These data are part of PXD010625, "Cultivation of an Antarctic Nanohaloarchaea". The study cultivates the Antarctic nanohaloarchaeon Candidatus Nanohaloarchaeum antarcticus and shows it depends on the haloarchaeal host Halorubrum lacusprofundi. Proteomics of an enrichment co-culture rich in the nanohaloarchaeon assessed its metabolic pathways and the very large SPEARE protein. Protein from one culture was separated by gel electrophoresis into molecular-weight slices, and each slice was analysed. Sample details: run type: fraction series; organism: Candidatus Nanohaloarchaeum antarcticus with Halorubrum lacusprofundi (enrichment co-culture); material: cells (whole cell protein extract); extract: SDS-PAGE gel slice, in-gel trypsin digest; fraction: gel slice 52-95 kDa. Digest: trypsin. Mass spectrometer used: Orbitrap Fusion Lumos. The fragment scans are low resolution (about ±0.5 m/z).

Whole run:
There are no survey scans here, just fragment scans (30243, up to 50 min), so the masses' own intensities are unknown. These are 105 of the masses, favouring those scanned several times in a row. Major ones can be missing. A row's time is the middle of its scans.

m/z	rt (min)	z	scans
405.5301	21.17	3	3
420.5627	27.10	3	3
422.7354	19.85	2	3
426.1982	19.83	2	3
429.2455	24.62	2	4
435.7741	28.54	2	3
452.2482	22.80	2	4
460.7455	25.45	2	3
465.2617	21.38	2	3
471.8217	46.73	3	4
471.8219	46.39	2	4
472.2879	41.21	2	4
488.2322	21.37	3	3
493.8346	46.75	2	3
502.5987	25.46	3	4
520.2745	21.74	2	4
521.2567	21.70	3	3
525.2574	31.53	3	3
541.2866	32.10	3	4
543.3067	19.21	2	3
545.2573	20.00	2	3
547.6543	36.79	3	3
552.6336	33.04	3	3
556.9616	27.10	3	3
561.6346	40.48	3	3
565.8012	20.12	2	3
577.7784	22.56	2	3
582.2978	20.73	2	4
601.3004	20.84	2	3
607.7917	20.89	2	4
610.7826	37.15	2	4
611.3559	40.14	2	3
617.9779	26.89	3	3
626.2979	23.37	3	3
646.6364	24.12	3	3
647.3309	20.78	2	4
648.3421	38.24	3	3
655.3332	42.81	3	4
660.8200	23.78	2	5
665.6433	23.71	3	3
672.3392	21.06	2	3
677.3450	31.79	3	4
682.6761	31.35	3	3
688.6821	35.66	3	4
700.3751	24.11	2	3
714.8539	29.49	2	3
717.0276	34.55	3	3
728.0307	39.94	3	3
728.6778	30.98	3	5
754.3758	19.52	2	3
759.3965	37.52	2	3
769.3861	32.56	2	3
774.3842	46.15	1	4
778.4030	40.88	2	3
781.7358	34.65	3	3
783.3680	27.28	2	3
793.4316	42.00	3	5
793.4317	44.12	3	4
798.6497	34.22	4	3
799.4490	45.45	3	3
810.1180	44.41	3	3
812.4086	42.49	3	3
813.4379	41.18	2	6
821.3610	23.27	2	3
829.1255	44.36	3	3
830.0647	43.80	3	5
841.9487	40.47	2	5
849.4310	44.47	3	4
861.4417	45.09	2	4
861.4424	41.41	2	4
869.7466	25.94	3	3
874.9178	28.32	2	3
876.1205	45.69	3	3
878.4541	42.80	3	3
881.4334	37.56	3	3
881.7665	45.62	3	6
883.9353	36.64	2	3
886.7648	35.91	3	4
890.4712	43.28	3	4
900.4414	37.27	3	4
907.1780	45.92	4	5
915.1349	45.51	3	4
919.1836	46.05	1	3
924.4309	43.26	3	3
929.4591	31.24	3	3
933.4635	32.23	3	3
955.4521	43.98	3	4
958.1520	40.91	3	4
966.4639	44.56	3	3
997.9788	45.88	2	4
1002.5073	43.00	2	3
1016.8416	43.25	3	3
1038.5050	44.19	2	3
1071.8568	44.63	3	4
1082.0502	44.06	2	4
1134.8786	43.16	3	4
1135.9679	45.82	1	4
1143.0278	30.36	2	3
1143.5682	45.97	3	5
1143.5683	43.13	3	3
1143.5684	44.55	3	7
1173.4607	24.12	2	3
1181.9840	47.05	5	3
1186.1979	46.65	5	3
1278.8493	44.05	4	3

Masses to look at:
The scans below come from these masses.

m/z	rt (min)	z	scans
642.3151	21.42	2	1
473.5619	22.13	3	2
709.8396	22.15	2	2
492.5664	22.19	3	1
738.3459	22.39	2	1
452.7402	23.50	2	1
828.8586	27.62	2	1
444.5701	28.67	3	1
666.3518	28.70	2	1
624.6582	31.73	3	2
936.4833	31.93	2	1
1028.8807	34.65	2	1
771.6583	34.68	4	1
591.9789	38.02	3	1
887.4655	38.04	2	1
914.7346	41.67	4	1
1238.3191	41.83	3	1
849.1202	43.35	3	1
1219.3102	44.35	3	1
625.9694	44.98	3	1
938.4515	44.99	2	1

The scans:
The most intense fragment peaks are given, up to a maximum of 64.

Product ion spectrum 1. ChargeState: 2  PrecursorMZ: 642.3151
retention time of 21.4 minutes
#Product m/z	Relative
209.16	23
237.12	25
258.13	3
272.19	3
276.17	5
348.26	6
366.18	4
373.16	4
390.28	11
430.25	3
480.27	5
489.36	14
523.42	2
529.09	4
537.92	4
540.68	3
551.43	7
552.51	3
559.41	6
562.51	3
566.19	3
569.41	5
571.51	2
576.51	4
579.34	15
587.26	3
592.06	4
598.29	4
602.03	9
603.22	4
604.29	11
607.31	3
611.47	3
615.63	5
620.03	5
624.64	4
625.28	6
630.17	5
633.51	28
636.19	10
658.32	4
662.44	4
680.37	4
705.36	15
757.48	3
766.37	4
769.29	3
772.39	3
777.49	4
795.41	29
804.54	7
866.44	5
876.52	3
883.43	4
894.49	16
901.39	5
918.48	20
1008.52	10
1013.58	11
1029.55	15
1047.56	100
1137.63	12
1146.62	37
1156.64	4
Peptide: HVENVTDVNEK
Confidence in the match: 0.99
Assignments:
| m/z | ion |
|---|---|
| 209.16 | a2 |
| 237.12 | b2 |
| 258.13 | y2-18 |
| 276.17 | y2 |
| 348.26 | b3-18 |
| 366.18 | b3 |
| 373.16 | y3-17 |
| 390.28 | y3 |
| 480.27 | b4 |
| 489.36 | y4 |
| 579.34 | b5 |
| 587.26 | y5-17 |
| 604.29 | y5 |
| 633.51 | p-18^2 |
| 662.44 | b6-18 |
| 680.37 | b6 |
| 705.36 | y6 |
| 777.49 | b7-18 |
| 795.41 | b7 |
| 804.54 | y7 |
| 866.44 | a8 |
| 876.52 | b8-18 |
| 894.49 | b8 |
| 901.39 | y8-17 |
| 918.48 | y8 |
| 1008.52 | b9 |
| 1029.55 | y9-18 |
| 1047.56 | y9 |
| 1137.63 | b10 |
| 1146.62 | y10 |

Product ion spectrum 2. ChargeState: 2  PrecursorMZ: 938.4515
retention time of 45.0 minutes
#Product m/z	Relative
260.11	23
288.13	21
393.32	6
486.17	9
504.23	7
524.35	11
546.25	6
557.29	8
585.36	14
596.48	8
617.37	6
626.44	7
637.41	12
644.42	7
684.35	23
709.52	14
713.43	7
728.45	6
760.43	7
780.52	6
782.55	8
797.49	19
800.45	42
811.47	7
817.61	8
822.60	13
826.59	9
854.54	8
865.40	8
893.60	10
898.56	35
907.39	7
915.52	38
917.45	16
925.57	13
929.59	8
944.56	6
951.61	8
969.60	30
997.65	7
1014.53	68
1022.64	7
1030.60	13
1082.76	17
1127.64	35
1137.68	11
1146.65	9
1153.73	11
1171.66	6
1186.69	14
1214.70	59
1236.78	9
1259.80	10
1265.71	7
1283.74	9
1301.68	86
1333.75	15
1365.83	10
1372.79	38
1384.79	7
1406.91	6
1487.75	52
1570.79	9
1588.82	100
Peptide: TWTDASSIVDYLMFAR
Confidence in the match: 0.99
Assignments:
| m/z | ion |
|---|---|
| 260.11 | a2 |
| 288.13 | b2 |
| 393.32 | y3 |
| 486.17 | b4-18 |
| 504.23 | b4 |
| 524.35 | y4 |
| 557.29 | b5-18 |
| 637.41 | y5 |
| 644.42 | b6-18 |
| 782.55 | y6-18 |
| 800.45 | y6 |
| 915.52 | y7 |
| 929.59 | p-18^2 |
| 997.65 | y8-17 |
| 1014.53 | y8 |
| 1127.64 | y9 |
| 1214.70 | y10 |
| 1283.74 | y11-18 |
| 1301.68 | y11 |
| 1372.79 | y12 |
| 1487.75 | y13 |
| 1570.79 | y14-18 |
| 1588.82 | y14 |

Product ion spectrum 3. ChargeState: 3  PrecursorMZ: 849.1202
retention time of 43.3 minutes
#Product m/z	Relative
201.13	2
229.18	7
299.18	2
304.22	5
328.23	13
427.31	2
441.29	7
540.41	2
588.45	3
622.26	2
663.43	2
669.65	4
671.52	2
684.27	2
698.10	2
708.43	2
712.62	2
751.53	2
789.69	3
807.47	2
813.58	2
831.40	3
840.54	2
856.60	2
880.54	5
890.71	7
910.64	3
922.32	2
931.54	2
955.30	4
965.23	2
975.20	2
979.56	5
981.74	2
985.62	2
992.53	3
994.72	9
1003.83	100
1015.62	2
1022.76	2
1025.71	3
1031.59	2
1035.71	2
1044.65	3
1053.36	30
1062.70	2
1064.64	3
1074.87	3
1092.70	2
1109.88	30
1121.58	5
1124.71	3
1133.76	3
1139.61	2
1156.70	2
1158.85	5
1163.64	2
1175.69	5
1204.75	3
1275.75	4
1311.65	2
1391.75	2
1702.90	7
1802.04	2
Peptide: DLVIVPETTSLSDLLVQFRDER
Confidence in the match: 0.90
Assignments:
| m/z | ion |
|---|---|
| 201.13 | a2 |
| 229.18 | b2 |
| 304.22 | y2 |
| 328.23 | b3 |
| 441.29 | b4 |
| 540.41 | b5 |
| 789.69 | y13^2 |
| 890.71 | y15^2 |
| 931.54 | y7-18 |
| 955.30 | y16^2 |
| 994.72 | y17-18^2 |
| 1003.83 | y17^2 |
| 1053.36 | y18^2 |
| 1062.70 | y8 |
| 1109.88 | y19^2 |
| 1121.58 | b20^2 |
| 1175.69 | y9 |

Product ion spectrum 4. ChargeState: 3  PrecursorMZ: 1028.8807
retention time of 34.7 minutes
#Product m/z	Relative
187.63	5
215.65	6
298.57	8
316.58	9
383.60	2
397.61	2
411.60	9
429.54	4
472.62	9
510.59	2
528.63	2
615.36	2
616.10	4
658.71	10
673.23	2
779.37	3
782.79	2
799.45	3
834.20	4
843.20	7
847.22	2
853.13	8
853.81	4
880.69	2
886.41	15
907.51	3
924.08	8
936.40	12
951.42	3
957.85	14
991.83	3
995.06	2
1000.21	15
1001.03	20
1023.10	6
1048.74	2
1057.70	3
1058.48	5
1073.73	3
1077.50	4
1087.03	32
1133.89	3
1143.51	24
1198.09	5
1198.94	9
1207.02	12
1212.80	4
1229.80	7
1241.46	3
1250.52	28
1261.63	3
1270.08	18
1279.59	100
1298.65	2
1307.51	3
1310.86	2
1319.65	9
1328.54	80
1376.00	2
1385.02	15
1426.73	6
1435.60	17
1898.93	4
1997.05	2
Peptide: TLTIVGSQLGDEGKGALVDRWGGDADVVVR at M+1
Confidence in the match: 0.55
Other contenders: TLTIVGSQ[+0.9840]LGDEGKGALVDRWGGDADVVVR (0.45)
Either deamidation, or the instrument picked a heavier isotope.
Assignments for the leading candidate:
| m/z | ion |
|---|---|
| 298.57 | b3-18 |
| 316.58 | b3 |
| 411.60 | b4-18 |
| 429.54 | b4 |
| 472.62 | y4 |
| 510.59 | b5-18 |
| 528.63 | b5 |
| 658.71 | y6 |
| 673.23 | y12^2 |
| 779.37 | y14^2 |
| 843.20 | y16^2 |
| 853.13 | y25^3 |
| 1000.21 | y19^2 |
| 1073.73 | y10 |
| 1077.50 | y21-18^2 |
| 1133.89 | y22-18^2 |
| 1207.02 | y23^2 |
| 1212.80 | y11-17 |
| 1229.80 | y11 |
| 1250.52 | y24^2 |
| 1270.08 | y25-18^2 |
| 1319.65 | y26-18^2 |
| 1328.54 | y26^2 |
| 1376.00 | y27-18^2 |
| 1385.02 | y27^2 |
| 1435.60 | y28^2 |

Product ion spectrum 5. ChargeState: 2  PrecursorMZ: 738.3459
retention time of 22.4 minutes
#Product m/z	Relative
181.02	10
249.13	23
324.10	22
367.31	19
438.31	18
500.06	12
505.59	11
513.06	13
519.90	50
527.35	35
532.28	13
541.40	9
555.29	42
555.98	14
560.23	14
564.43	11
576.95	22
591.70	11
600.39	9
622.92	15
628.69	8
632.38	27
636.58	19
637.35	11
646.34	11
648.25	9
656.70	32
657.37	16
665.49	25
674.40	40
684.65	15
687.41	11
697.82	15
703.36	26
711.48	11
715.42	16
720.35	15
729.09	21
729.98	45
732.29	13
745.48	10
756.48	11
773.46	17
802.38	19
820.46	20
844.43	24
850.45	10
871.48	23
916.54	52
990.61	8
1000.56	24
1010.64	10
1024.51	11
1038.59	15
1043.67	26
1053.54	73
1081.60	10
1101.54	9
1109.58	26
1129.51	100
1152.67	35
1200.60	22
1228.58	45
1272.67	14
Peptide: YC[+57.0215]VHNVAH[+57.0215]AYGK
Confidence in the match: 0.90
Assignments:
| m/z | ion |
|---|---|
| 324.10 | b2 |
| 367.31 | y3 |
| 438.31 | y4 |
| 519.90 | b8^2 |
| 527.35 | y9^2 |
| 532.28 | a4 |
| 555.29 | b9^2 |
| 560.23 | b4 |
| 576.95 | y10^2 |
| 632.38 | y5 |
| 646.34 | a5 |
| 665.49 | b11^2 |
| 674.40 | b5 |
| 703.36 | y6 |
| 773.46 | b6 |
| 802.38 | y7 |
| 844.43 | b7 |
| 916.54 | y8 |
| 1038.59 | b8 |
| 1053.54 | y9 |
| 1081.60 | a9 |
| 1109.58 | b9 |
| 1152.67 | y10 |
| 1272.67 | b10 |

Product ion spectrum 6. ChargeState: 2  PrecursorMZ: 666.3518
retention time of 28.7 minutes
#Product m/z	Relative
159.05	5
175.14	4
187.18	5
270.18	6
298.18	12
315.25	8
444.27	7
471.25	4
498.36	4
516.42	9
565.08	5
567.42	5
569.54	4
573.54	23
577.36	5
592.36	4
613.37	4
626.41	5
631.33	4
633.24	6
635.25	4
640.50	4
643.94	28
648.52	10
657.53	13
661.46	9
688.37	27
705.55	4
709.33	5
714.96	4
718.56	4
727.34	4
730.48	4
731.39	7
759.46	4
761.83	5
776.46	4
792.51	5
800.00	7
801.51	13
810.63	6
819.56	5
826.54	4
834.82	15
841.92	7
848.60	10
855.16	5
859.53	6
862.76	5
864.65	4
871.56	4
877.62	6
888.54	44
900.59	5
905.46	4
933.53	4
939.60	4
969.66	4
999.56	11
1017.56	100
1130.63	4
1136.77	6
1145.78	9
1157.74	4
Peptide: WKESIGDEIVR
Confidence in the match: 0.99
Assignments:
| m/z | ion |
|---|---|
| 175.14 | y1 |
| 298.18 | b2-17 |
| 315.25 | b2 |
| 444.27 | b3 |
| 498.36 | y4-18 |
| 516.42 | y4 |
| 573.54 | y10^2 |
| 613.37 | y5-18 |
| 626.41 | b5-18 |
| 631.33 | y5 |
| 657.53 | p-18^2 |
| 688.37 | y6 |
| 801.51 | y7 |
| 871.56 | y8-17 |
| 888.54 | y8 |
| 999.56 | y9-18 |
| 1017.56 | y9 |
| 1145.78 | y10 |
| 1157.74 | b10 |

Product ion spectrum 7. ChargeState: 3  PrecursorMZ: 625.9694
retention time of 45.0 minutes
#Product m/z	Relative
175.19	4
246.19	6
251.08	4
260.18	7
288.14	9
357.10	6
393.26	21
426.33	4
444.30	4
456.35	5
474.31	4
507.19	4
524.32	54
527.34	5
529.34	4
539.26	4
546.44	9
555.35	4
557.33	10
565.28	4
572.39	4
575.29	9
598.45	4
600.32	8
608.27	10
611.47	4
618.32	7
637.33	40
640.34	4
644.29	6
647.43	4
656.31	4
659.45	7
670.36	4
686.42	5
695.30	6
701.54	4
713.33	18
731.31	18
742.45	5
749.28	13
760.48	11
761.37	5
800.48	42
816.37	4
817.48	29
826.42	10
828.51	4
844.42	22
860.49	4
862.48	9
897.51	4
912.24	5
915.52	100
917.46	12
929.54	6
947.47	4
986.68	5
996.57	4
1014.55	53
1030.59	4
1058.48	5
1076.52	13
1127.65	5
The same neutral mass as scan 2, at another charge and at about the same time. Shared peaks include scan 2's b2, y3, y4, y5, y6, y7, y8 and y9.
Peptide: TWTDASSIVDYLMFAR
Confidence in the match: 0.99
Assignments:
| m/z | ion |
|---|---|
| 175.19 | y1 |
| 246.19 | y2 |
| 260.18 | a2 |
| 288.14 | b2 |
| 393.26 | y3 |
| 524.32 | y4 |
| 557.33 | b5-18 |
| 575.29 | b5 |
| 608.27 | y10^2 |
| 637.33 | y5 |
| 644.29 | b6-18 |
| 731.31 | b7-18 |
| 742.45 | b13^2 |
| 749.28 | b7 |
| 800.48 | y6 |
| 844.42 | b8-18 |
| 862.48 | b8 |
| 897.51 | y7-18 |
| 915.52 | y7 |
| 996.57 | y8-18 |
| 1014.55 | y8 |
| 1058.48 | b10-18 |
| 1076.52 | b10 |
| 1127.65 | y9 |

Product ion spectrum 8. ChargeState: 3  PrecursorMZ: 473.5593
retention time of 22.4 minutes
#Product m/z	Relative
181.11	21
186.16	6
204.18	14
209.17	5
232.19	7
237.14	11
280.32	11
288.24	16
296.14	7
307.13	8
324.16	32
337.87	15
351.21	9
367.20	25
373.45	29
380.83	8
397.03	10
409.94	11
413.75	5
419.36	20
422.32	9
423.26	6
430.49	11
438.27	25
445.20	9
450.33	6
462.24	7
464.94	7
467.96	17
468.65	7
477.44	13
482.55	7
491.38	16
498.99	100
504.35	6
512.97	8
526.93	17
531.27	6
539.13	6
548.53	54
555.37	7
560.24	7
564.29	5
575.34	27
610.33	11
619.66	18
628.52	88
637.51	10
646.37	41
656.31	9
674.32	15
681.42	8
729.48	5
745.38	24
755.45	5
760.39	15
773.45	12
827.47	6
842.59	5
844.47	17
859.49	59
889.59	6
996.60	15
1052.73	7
Against scan 5, the neutral mass is about 57.02 Da lighter. Recurring here: that scan's b2, b4, b5, b6, b7, y3 and y4. Shifted by that mass, divided by the ion's charge: scan 5's b8^2 to 491.38, b9^2 to 526.93, y5 to 575.34, y6 to 646.37, y7 to 745.38.
Peptide: YC[+57.0215]VHNVAHAYGK
Confidence in the match: 0.99
Assignments:
| m/z | ion |
|---|---|
| 186.16 | y2-18 |
| 204.18 | y2 |
| 288.24 | y5^2 |
| 296.14 | a2 |
| 324.16 | b2 |
| 337.87 | b5^2 |
| 367.20 | y3 |
| 373.45 | y7^2 |
| 430.49 | y8^2 |
| 438.27 | y4 |
| 467.96 | p-18^3 |
| 491.38 | b8^2 |
| 498.99 | y9^2 |
| 526.93 | b9^2 |
| 548.53 | y10^2 |
| 560.24 | b4 |
| 575.34 | y5 |
| 628.52 | y11^2 |
| 646.37 | y6 |
| 656.31 | b5-18 |
| 674.32 | b5 |
| 745.38 | y7 |
| 755.45 | b6-18 |
| 773.45 | b6 |
| 827.47 | b7-17 |
| 844.47 | b7 |
| 859.49 | y8 |
| 996.60 | y9 |

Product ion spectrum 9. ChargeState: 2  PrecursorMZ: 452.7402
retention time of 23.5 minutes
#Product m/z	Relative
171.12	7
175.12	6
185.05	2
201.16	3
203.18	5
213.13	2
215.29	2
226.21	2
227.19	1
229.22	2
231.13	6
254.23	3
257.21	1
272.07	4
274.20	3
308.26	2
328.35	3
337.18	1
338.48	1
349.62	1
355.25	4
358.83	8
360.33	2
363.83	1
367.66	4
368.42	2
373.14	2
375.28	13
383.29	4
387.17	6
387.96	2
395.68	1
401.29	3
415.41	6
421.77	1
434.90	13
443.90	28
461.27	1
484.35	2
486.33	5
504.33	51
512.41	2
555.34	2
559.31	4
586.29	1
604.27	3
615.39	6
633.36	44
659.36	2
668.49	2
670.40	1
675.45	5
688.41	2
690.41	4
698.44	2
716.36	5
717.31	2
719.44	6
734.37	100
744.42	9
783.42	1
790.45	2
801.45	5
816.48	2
Peptide: GLTEETVR
Confidence in the match: 0.99
Assignments:
| m/z | ion |
|---|---|
| 171.12 | b2 |
| 175.12 | y1 |
| 254.23 | b3-18 |
| 272.07 | b3 |
| 274.20 | y2 |
| 367.66 | y6^2 |
| 375.28 | y3 |
| 383.29 | b4-18 |
| 401.29 | b4 |
| 443.90 | p-18^2 |
| 486.33 | y4-18 |
| 504.33 | y4 |
| 615.39 | y5-18 |
| 633.36 | y5 |
| 716.36 | y6-18 |
| 734.37 | y6 |

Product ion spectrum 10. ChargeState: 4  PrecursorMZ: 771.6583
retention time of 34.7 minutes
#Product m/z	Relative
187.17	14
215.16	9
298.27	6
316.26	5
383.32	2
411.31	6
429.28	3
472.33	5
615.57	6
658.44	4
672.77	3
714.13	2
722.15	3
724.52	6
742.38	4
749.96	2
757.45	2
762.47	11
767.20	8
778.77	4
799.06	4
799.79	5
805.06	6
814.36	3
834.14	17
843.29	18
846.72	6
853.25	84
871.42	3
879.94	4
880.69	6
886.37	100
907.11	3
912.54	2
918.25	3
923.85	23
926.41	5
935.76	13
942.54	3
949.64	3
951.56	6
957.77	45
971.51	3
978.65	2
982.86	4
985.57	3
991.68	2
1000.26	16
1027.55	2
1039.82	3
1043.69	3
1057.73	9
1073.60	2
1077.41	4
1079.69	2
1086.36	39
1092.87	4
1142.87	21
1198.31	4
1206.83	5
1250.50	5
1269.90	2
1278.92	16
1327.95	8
Peptide: TLTIVGSQLGDEGKGALVDRWGGDADVVVR
Confidence in the match: 0.99
Assignments:
| m/z | ion |
|---|---|
| 187.17 | a2 or y3^2 |
| 215.16 | b2 |
| 298.27 | b3-18 |
| 316.26 | b3 |
| 411.31 | b4-18 |
| 429.28 | b4 |
| 472.33 | y4 |
| 658.44 | y6 |
| 762.47 | y22^3 |
| 814.36 | y15^2 |
| 834.14 | y16-18^2 or y24^3 |
| 843.29 | y16^2 |
| 853.25 | y25^3 |
| 907.11 | y17^2 |
| 923.85 | y27^3 |
| 935.76 | y18^2 |
| 1000.26 | y19^2 |
| 1057.73 | y20^2 |
| 1073.60 | y10 |
| 1086.36 | y21^2 |
| 1142.87 | y22^2 |
| 1206.83 | y23^2 |
| 1278.92 | y25^2 |
| 1327.95 | y26^2 |

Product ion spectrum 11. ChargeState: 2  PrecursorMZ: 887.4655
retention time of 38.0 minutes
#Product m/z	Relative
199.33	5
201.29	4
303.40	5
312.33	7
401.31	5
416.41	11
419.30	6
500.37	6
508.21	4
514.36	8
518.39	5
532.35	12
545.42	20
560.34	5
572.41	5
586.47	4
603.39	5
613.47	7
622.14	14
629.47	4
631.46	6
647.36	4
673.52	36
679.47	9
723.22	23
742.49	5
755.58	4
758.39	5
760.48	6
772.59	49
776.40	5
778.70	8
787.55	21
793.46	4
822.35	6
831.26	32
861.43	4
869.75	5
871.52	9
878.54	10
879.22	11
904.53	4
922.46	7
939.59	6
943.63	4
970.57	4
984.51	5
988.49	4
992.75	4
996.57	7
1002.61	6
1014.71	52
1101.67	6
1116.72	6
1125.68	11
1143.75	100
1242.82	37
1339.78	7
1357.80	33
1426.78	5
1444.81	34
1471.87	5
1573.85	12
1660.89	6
Peptide: LSESDVEEIVKEIQR
Confidence in the match: 0.99
Assignments:
| m/z | ion |
|---|---|
| 201.29 | b2 |
| 303.40 | y2 |
| 312.33 | b3-18 |
| 416.41 | y3 |
| 514.36 | b5-18 |
| 532.35 | b5 |
| 545.42 | y4 |
| 572.41 | y9^2 |
| 603.39 | a6 |
| 613.47 | b6-18 |
| 622.14 | y10^2 |
| 631.46 | b6 |
| 673.52 | y5 |
| 679.47 | y11^2 |
| 723.22 | y12^2 |
| 742.49 | b7-18 |
| 755.58 | y6-17 |
| 760.48 | b7 |
| 772.59 | y6 |
| 778.70 | y13-18^2 |
| 787.55 | y13^2 |
| 831.26 | y14^2 |
| 861.43 | a8 |
| 871.52 | b8-18 |
| 878.54 | p-18^2 |
| 984.51 | b9-18 |
| 1002.61 | b9 |
| 1014.71 | y8 |
| 1101.67 | b10 |
| 1125.68 | y9-18 |
| 1143.75 | y9 |
| 1242.82 | y10 |
| 1339.78 | y11-18 |
| 1357.80 | y11 |
| 1426.78 | y12-18 |
| 1444.81 | y12 |
| 1471.87 | b13 |
| 1573.85 | y13 |
| 1660.89 | y14 |

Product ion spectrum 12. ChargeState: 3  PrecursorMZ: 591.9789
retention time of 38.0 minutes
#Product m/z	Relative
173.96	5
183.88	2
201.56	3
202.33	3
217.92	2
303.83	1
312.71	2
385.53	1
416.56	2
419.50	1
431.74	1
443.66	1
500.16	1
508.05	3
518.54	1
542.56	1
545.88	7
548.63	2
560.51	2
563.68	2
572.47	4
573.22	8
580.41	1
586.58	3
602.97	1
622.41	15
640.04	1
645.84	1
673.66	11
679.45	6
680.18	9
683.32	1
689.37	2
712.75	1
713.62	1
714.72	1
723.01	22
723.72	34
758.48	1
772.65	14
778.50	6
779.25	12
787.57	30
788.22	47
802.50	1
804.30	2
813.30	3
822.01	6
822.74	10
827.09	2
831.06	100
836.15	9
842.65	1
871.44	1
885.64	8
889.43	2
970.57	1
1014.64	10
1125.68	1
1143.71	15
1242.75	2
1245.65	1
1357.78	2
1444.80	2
The same neutral mass as scan 11, at another charge and at about the same time. The peaks in common include scan 11's y8, y9, y9^2, y10, y11^2, y12^2, y13^2 and y14^2.
Peptide: LSESDVEEIVKEIQR
Confidence in the match: 0.99
Assignments:
| m/z | ion |
|---|---|
| 416.56 | y3 |
| 508.05 | y8^2 |
| 572.47 | y9^2 |
| 673.66 | y5 |
| 679.45 | y11^2 |
| 680.18 | b12^2 |
| 723.01 | y12^2 |
| 772.65 | y6 |
| 778.50 | y13-18^2 |
| 787.57 | y13^2 |
| 822.01 | y14-18^2 |
| 831.06 | y14^2 |
| 885.64 | y7 |
| 1014.64 | y8 |
| 1143.71 | y9 |
| 1242.75 | y10 |

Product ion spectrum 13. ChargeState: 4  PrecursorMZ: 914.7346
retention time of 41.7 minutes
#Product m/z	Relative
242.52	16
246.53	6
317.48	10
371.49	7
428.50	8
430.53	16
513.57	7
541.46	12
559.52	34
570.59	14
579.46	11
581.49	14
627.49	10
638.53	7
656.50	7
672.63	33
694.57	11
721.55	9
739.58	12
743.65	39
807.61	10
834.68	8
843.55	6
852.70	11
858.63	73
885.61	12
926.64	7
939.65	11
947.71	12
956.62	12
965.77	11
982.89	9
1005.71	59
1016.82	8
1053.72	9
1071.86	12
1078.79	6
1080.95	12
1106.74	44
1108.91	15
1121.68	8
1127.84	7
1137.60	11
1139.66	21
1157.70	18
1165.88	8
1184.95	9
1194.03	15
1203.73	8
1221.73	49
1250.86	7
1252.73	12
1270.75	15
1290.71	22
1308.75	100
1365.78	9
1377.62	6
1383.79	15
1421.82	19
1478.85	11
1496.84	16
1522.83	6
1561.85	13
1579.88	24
Peptide: LQEGIDTGAANSILIKPNQIGTLSDTFDAIELAAR
Confidence in the match: 0.99
Assignments:
| m/z | ion |
|---|---|
| 242.52 | b2 |
| 246.53 | y2 |
| 317.48 | y3 |
| 371.49 | b3 |
| 428.50 | b4 |
| 430.53 | y4 |
| 513.57 | a5 |
| 541.46 | b5 |
| 559.52 | y5 |
| 579.46 | b12^2 |
| 638.53 | b6-18 |
| 656.50 | b6 |
| 672.63 | y6 |
| 739.58 | b7-18 |
| 743.65 | y7 |
| 852.70 | b17-18^2 |
| 858.63 | y8 |
| 885.61 | b9 |
| 939.65 | b10-17 |
| 956.62 | b10 |
| 982.89 | b19^2 |
| 1005.71 | y9 |
| 1016.82 | y19^2 |
| 1053.72 | b11-17 |
| 1080.95 | y20^2 |
| 1106.74 | y10 |
| 1137.60 | y21^2 |
| 1139.66 | b12-18 |
| 1157.70 | b12 |
| 1165.88 | b23-18^2 |
| 1184.95 | y22-18^2 |
| 1194.03 | y22^2 |
| 1203.73 | y11-18 |
| 1221.73 | y11 |
| 1252.73 | b13-18 |
| 1270.75 | b13 |
| 1290.71 | y12-18 |
| 1308.75 | y12 |
| 1365.78 | b14-18 |
| 1377.62 | y26-18^2 |
| 1383.79 | b14 |
| 1421.82 | y13 |
| 1478.85 | b15-18 |
| 1496.84 | b15 |
| 1522.83 | y14 |
| 1561.85 | y15-18 |
| 1579.88 | y15 |

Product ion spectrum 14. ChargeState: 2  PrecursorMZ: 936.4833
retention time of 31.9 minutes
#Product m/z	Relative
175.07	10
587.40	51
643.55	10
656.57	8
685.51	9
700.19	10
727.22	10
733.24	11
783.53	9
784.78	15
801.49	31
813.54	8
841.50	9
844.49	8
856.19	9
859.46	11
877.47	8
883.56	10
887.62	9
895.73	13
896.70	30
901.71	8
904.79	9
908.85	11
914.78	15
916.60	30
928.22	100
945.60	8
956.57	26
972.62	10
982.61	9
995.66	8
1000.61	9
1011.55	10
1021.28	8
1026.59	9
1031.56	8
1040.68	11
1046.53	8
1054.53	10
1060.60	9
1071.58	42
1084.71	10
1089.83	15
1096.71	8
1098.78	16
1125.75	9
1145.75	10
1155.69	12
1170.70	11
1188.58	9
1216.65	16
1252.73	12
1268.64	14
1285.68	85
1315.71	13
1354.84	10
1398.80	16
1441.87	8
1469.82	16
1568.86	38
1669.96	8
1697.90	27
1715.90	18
Peptide: RFPGVVANDDVDLAVER
Confidence in the match: 0.99
Assignments:
| m/z | ion |
|---|---|
| 175.07 | y1 |
| 587.40 | y5 |
| 643.55 | b12^2 |
| 656.57 | b6 |
| 685.51 | y6-17 |
| 783.53 | y7-18 |
| 801.49 | y7 |
| 813.54 | a8 |
| 841.50 | b8 |
| 916.60 | y8 |
| 956.57 | b9 |
| 1031.56 | y9 |
| 1054.53 | b10-17 |
| 1071.58 | b10 |
| 1145.75 | y10 |
| 1170.70 | b11 |
| 1216.65 | y11 |
| 1268.64 | b12-17 |
| 1285.68 | b12 |
| 1315.71 | y12 |
| 1398.80 | b13 |
| 1441.87 | a14 |
| 1469.82 | b14 |
| 1568.86 | y15 |
| 1669.96 | a16 |
| 1697.90 | b16 |
| 1715.90 | y16 |

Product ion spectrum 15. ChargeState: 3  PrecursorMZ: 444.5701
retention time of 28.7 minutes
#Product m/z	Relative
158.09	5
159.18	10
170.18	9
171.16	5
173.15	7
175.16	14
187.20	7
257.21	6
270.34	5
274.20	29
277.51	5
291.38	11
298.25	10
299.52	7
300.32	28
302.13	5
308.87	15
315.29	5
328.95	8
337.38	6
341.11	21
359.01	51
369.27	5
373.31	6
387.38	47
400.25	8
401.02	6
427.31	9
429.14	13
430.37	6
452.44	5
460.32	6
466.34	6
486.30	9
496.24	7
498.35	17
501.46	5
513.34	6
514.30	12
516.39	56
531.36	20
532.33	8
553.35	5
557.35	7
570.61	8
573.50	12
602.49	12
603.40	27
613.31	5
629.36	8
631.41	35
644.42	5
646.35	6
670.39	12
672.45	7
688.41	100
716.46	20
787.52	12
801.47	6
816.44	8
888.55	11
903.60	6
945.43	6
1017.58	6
Same neutral mass as scan 6, at another charge and at about the same time. Shared peaks include that scan's y1, y4, y5, y6, y7, y8, y9 and y10^2.
Peptide: WKESIGDEIVR
Confidence in the match: 0.99
Assignments:
| m/z | ion |
|---|---|
| 159.18 | imm W |
| 175.16 | y1 |
| 274.20 | y2 |
| 298.25 | b2-17 |
| 315.29 | b2 |
| 387.38 | y3 |
| 427.31 | b3-17 |
| 498.35 | y4-18 |
| 513.34 | b4-18 |
| 514.30 | b4-17 |
| 516.39 | y4 |
| 531.36 | b4 |
| 532.33 | b4 iso1 |
| 573.50 | y10^2 |
| 631.41 | y5 |
| 644.42 | b5 |
| 670.39 | y6-18 |
| 688.41 | y6 |
| 801.47 | y7 |
| 816.44 | b7 |
| 888.55 | y8 |
| 945.43 | b8 |
| 1017.58 | y9 |

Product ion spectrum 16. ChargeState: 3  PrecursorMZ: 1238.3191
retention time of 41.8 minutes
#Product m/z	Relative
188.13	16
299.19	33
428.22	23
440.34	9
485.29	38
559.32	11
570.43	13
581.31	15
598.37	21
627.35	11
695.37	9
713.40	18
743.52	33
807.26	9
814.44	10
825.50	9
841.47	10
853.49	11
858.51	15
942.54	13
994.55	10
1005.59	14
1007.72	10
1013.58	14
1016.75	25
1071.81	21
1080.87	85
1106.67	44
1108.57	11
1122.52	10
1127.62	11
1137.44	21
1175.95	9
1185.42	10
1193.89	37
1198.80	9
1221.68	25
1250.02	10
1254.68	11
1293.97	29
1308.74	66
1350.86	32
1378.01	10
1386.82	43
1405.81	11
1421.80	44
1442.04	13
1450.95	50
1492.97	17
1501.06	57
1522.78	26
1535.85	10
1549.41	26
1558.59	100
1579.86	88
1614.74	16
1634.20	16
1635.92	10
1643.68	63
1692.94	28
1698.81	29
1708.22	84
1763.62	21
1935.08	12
Relative to scan 13, the neutral mass is about 57.03 Da heavier. Recurring here: that scan's y12, y13, y14, y15, y19^2, y20^2, y21^2 and y22^2. Moved by the same mass: scan 13's b2 to 299.19, b3 to 428.22, b4 to 485.29, b5 to 598.37, b6 to 713.40.
Peptide: [+57.0215]-LQEGIDTGAANSILIKPNQIGTLSDTFDAIELAAR
Confidence in the match: 0.65
Assignments:
| m/z | ion |
|---|---|
| 299.19 | b2 |
| 428.22 | b3 |
| 485.29 | b4 |
| 559.32 | y5 |
| 581.31 | b5-17 |
| 598.37 | b5 |
| 695.37 | b6-18 |
| 713.40 | b6 |
| 743.52 | y7 |
| 814.44 | b7 |
| 841.47 | y8-17 or b16^2 |
| 853.49 | b8-18 |
| 858.51 | y8 |
| 942.54 | b9 |
| 1005.59 | y9 |
| 1007.72 | y19-18^2 |
| 1013.58 | b10 |
| 1016.75 | y19^2 |
| 1071.81 | y20-18^2 |
| 1080.87 | y20^2 |
| 1106.67 | y10 |
| 1127.62 | b11 |
| 1137.44 | y21^2 |
| 1193.89 | y22^2 |
| 1221.68 | y11 |
| 1293.97 | y24^2 |
| 1308.74 | y12 |
| 1350.86 | y25^2 |
| 1421.80 | y13 |
| 1501.06 | y29^2 |
| 1522.78 | y14 |
| 1535.85 | b15-18 |
| 1549.41 | y30-18^2 |
| 1558.59 | y30^2 |
| 1579.86 | y15 |
| 1614.74 | y31^2 |
| 1643.68 | y32^2 |
| 1692.94 | y16 |
| 1698.81 | b32^2 or y33-18^2 |
| 1708.22 | y33^2 |
| 1935.08 | y18 |

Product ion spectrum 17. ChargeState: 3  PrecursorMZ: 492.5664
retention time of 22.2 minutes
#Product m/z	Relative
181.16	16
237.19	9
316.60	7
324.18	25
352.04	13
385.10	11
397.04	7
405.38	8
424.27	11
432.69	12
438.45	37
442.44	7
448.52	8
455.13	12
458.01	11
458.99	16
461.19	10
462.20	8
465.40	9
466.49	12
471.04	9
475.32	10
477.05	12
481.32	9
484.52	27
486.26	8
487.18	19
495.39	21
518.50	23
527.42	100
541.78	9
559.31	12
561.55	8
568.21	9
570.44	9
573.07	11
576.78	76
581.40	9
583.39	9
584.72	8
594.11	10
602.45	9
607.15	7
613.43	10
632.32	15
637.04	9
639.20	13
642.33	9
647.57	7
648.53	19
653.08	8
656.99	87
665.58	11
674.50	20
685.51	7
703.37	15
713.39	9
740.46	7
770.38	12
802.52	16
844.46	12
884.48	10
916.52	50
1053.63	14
Same neutral mass as scan 5, in a different charge state and at about the same time. Shared peaks include that scan's b11^2, y5, y6, y7, y8, y9, y9^2 and y10^2.
Peptide: YC[+57.0215]VHNVAH[+57.0215]AYGK
Confidence in the match: 0.50
Other contenders: YC[+57.0215]VHNVAHAYGK[+57.0215] (0.05)
Same sequence; the site is what is uncertain.
Assignments for the leading candidate:
| m/z | ion |
|---|---|
| 316.60 | y5^2 |
| 324.18 | b2 |
| 438.45 | y4 or y11^3 |
| 458.99 | y8^2 |
| 527.42 | y9^2 |
| 576.78 | y10^2 |
| 632.32 | y5 |
| 637.04 | b10^2 |
| 656.99 | y11^2 |
| 665.58 | b11^2 |
| 703.37 | y6 |
| 802.52 | y7 |
| 844.46 | b7 |
| 916.52 | y8 |
| 1053.63 | y9 |

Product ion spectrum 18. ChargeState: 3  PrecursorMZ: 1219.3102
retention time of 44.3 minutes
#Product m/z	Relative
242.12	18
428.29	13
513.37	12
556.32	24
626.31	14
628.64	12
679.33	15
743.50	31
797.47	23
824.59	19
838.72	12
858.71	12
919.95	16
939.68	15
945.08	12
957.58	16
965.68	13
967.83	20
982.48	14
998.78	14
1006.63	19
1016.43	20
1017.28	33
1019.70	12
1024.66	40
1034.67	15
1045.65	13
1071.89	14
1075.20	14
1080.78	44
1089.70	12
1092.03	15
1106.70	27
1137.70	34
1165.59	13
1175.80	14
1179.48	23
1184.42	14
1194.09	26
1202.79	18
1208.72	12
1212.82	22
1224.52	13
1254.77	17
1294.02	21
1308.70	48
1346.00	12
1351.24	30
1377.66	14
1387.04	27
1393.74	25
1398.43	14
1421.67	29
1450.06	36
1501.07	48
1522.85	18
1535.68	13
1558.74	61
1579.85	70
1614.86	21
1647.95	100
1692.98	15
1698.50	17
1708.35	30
The same neutral mass as scan 13, in a different charge state, but 3 min later. The peaks in common include scan 13's y7, y10, y12, y14, y15, y19^2, y20^2 and y22^2.
Peptide: LQEGIDTGAANSILIKPNQIGTLSDTFDAIELAAR
Confidence in the match: 0.99
Assignments:
| m/z | ion |
|---|---|
| 242.12 | b2 |
| 428.29 | b4 |
| 513.37 | a5 |
| 743.50 | y7 |
| 797.47 | b8-17 |
| 982.48 | b19^2 |
| 1016.43 | y19^2 |
| 1080.78 | y20^2 |
| 1106.70 | y10 |
| 1194.09 | y22^2 |
| 1294.02 | y24^2 |
| 1308.70 | y12 |
| 1421.67 | y13 or y27^2 |
| 1450.06 | y28^2 |
| 1501.07 | y29^2 |
| 1522.85 | y14 |
| 1558.74 | y30^2 |
| 1579.85 | y15 |
| 1614.86 | y31^2 |
| 1692.98 | y16 |
| 1708.35 | y33^2 |

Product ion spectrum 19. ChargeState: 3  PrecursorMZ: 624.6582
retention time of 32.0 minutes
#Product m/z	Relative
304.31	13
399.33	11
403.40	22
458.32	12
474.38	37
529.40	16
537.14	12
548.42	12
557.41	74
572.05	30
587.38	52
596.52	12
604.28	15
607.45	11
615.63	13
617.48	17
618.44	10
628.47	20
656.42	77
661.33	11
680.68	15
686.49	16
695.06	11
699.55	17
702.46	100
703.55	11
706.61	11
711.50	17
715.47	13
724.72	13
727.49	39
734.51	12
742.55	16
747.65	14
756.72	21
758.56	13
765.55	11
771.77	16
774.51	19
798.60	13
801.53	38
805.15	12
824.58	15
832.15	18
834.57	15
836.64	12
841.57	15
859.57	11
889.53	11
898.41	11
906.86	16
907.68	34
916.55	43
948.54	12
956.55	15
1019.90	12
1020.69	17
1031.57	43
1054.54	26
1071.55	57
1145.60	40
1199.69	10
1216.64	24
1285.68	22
The same neutral mass as scan 14, at another charge and at about the same time. Recurring here: that scan's b10, b12, y5, y7, y8, y9, y10 and y11.
Peptide: RFPGVVANDDVDLAVER
Confidence in the match: 0.99
Assignments:
| m/z | ion |
|---|---|
| 304.31 | y2 or b2 |
| 403.40 | y3 |
| 458.32 | b4 |
| 474.38 | y4 |
| 529.40 | a5 |
| 557.41 | b5 |
| 587.38 | y5 |
| 628.47 | a6 |
| 656.42 | b6 |
| 702.46 | y6 |
| 703.55 | y6 iso1 |
| 727.49 | b7 |
| 801.53 | y7 |
| 841.57 | b8 |
| 916.55 | y8 |
| 956.55 | b9 |
| 1031.57 | y9 |
| 1071.55 | b10 |
| 1145.60 | y10 |
| 1216.64 | y11 |
| 1285.68 | b12 |

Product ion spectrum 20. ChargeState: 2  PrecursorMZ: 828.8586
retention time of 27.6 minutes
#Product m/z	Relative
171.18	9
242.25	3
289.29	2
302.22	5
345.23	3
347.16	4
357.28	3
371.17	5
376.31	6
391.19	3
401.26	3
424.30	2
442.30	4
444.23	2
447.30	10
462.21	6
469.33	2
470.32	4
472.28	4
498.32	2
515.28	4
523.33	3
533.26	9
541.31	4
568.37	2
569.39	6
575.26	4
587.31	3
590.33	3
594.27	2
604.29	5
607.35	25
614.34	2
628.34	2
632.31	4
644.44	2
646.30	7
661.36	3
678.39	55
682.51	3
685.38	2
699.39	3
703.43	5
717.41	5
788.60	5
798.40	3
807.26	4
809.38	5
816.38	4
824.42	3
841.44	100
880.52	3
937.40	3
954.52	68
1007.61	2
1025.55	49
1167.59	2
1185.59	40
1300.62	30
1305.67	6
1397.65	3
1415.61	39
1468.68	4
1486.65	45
Peptide: AVADDC[+57.0215]ALYAC[+57.0215]ASNR
Confidence in the match: 0.99
Assignments:
| m/z | ion |
|---|---|
| 171.18 | b2 |
| 242.25 | b3 |
| 289.29 | y2 |
| 357.28 | b4 |
| 376.31 | y3 |
| 444.23 | a5 |
| 447.30 | y4 |
| 472.28 | b5 |
| 590.33 | y5-17 |
| 604.29 | a6 |
| 607.35 | y5 |
| 614.34 | b6-18 |
| 632.31 | b6 |
| 661.36 | y6-17 |
| 678.39 | y6 |
| 685.38 | b7-18 |
| 703.43 | b7 |
| 798.40 | b8-18 |
| 816.38 | b8 |
| 824.42 | y7-17 |
| 841.44 | y7 |
| 937.40 | y8-17 |
| 954.52 | y8 |
| 1007.61 | y9-18 |
| 1025.55 | y9 |
| 1167.59 | y10-18 |
| 1185.59 | y10 |
| 1300.62 | y11 |
| 1397.65 | y12-18 |
| 1415.61 | y12 |
| 1468.68 | y13-18 |
| 1486.65 | y13 |

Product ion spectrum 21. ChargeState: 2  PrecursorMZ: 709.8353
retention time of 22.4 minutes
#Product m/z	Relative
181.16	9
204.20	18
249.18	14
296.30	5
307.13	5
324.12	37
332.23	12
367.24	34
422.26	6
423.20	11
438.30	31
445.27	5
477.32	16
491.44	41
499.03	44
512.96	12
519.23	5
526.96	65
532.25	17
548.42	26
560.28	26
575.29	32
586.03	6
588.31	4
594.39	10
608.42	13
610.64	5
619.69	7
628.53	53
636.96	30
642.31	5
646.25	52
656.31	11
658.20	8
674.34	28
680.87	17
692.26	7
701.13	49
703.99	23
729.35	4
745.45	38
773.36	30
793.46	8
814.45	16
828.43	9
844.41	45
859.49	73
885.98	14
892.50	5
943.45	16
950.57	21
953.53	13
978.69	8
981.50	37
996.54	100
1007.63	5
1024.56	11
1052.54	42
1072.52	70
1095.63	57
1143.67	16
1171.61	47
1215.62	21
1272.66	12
The same neutral mass as scan 8, at another charge and at about the same time. Shared peaks include that scan's y5, y6, y7, y8, y9, y9^2, y10^2 and y11^2.
Peptide: YC[+57.0215]VHNVAHAYGK
Confidence in the match: 0.99
Assignments:
| m/z | ion |
|---|---|
| 204.20 | y2 |
| 296.30 | a2 |
| 307.13 | b2-17 |
| 324.12 | b2 |
| 367.24 | y3 |
| 423.20 | b3 |
| 438.30 | y4 |
| 491.44 | b8^2 |
| 499.03 | y9^2 |
| 526.96 | b9^2 |
| 532.25 | a4 |
| 548.42 | y10^2 |
| 560.28 | b4 |
| 575.29 | y5 |
| 608.42 | b10^2 |
| 628.53 | y11^2 |
| 636.96 | b11^2 |
| 646.25 | y6 |
| 656.31 | b5-18 |
| 674.34 | b5 |
| 701.13 | p-18^2 |
| 745.45 | y7 |
| 773.36 | b6 |
| 844.41 | b7 |
| 859.49 | y8 |
| 953.53 | a8 |
| 981.50 | b8 |
| 996.54 | y9 |
| 1024.56 | a9 |
| 1052.54 | b9 |
| 1095.63 | y10 |
| 1215.62 | b10 |
| 1272.66 | b11 |

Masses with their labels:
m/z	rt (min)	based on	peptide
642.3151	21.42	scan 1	HVENVTDVNEK
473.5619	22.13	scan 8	YC[+57.0215]VHNVAHAYGK
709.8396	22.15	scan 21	YC[+57.0215]VHNVAHAYGK
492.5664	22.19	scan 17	YC[+57.0215]VHNVAH[+57.0215]AYGK (uncertain)
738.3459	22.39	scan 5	YC[+57.0215]VHNVAH[+57.0215]AYGK
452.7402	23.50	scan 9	GLTEETVR
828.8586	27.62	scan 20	AVADDC[+57.0215]ALYAC[+57.0215]ASNR
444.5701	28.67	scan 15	WKESIGDEIVR
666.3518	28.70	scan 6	WKESIGDEIVR
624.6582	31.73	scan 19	RFPGVVANDDVDLAVER
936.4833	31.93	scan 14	RFPGVVANDDVDLAVER
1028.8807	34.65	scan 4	TLTIVGSQLGDEGKGALVDRWGGDADVVVR at M+1 (uncertain)
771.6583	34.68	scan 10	TLTIVGSQLGDEGKGALVDRWGGDADVVVR
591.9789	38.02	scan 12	LSESDVEEIVKEIQR
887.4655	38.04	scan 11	LSESDVEEIVKEIQR
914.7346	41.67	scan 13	LQEGIDTGAANSILIKPNQIGTLSDTFDAIELAAR
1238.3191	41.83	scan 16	[+57.0215]-LQEGIDTGAANSILIKPNQIGTLSDTFDAIELAAR (uncertain)
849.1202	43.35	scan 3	DLVIVPETTSLSDLLVQFRDER
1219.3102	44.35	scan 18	LQEGIDTGAANSILIKPNQIGTLSDTFDAIELAAR
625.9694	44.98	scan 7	TWTDASSIVDYLMFAR
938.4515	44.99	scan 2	TWTDASSIVDYLMFAR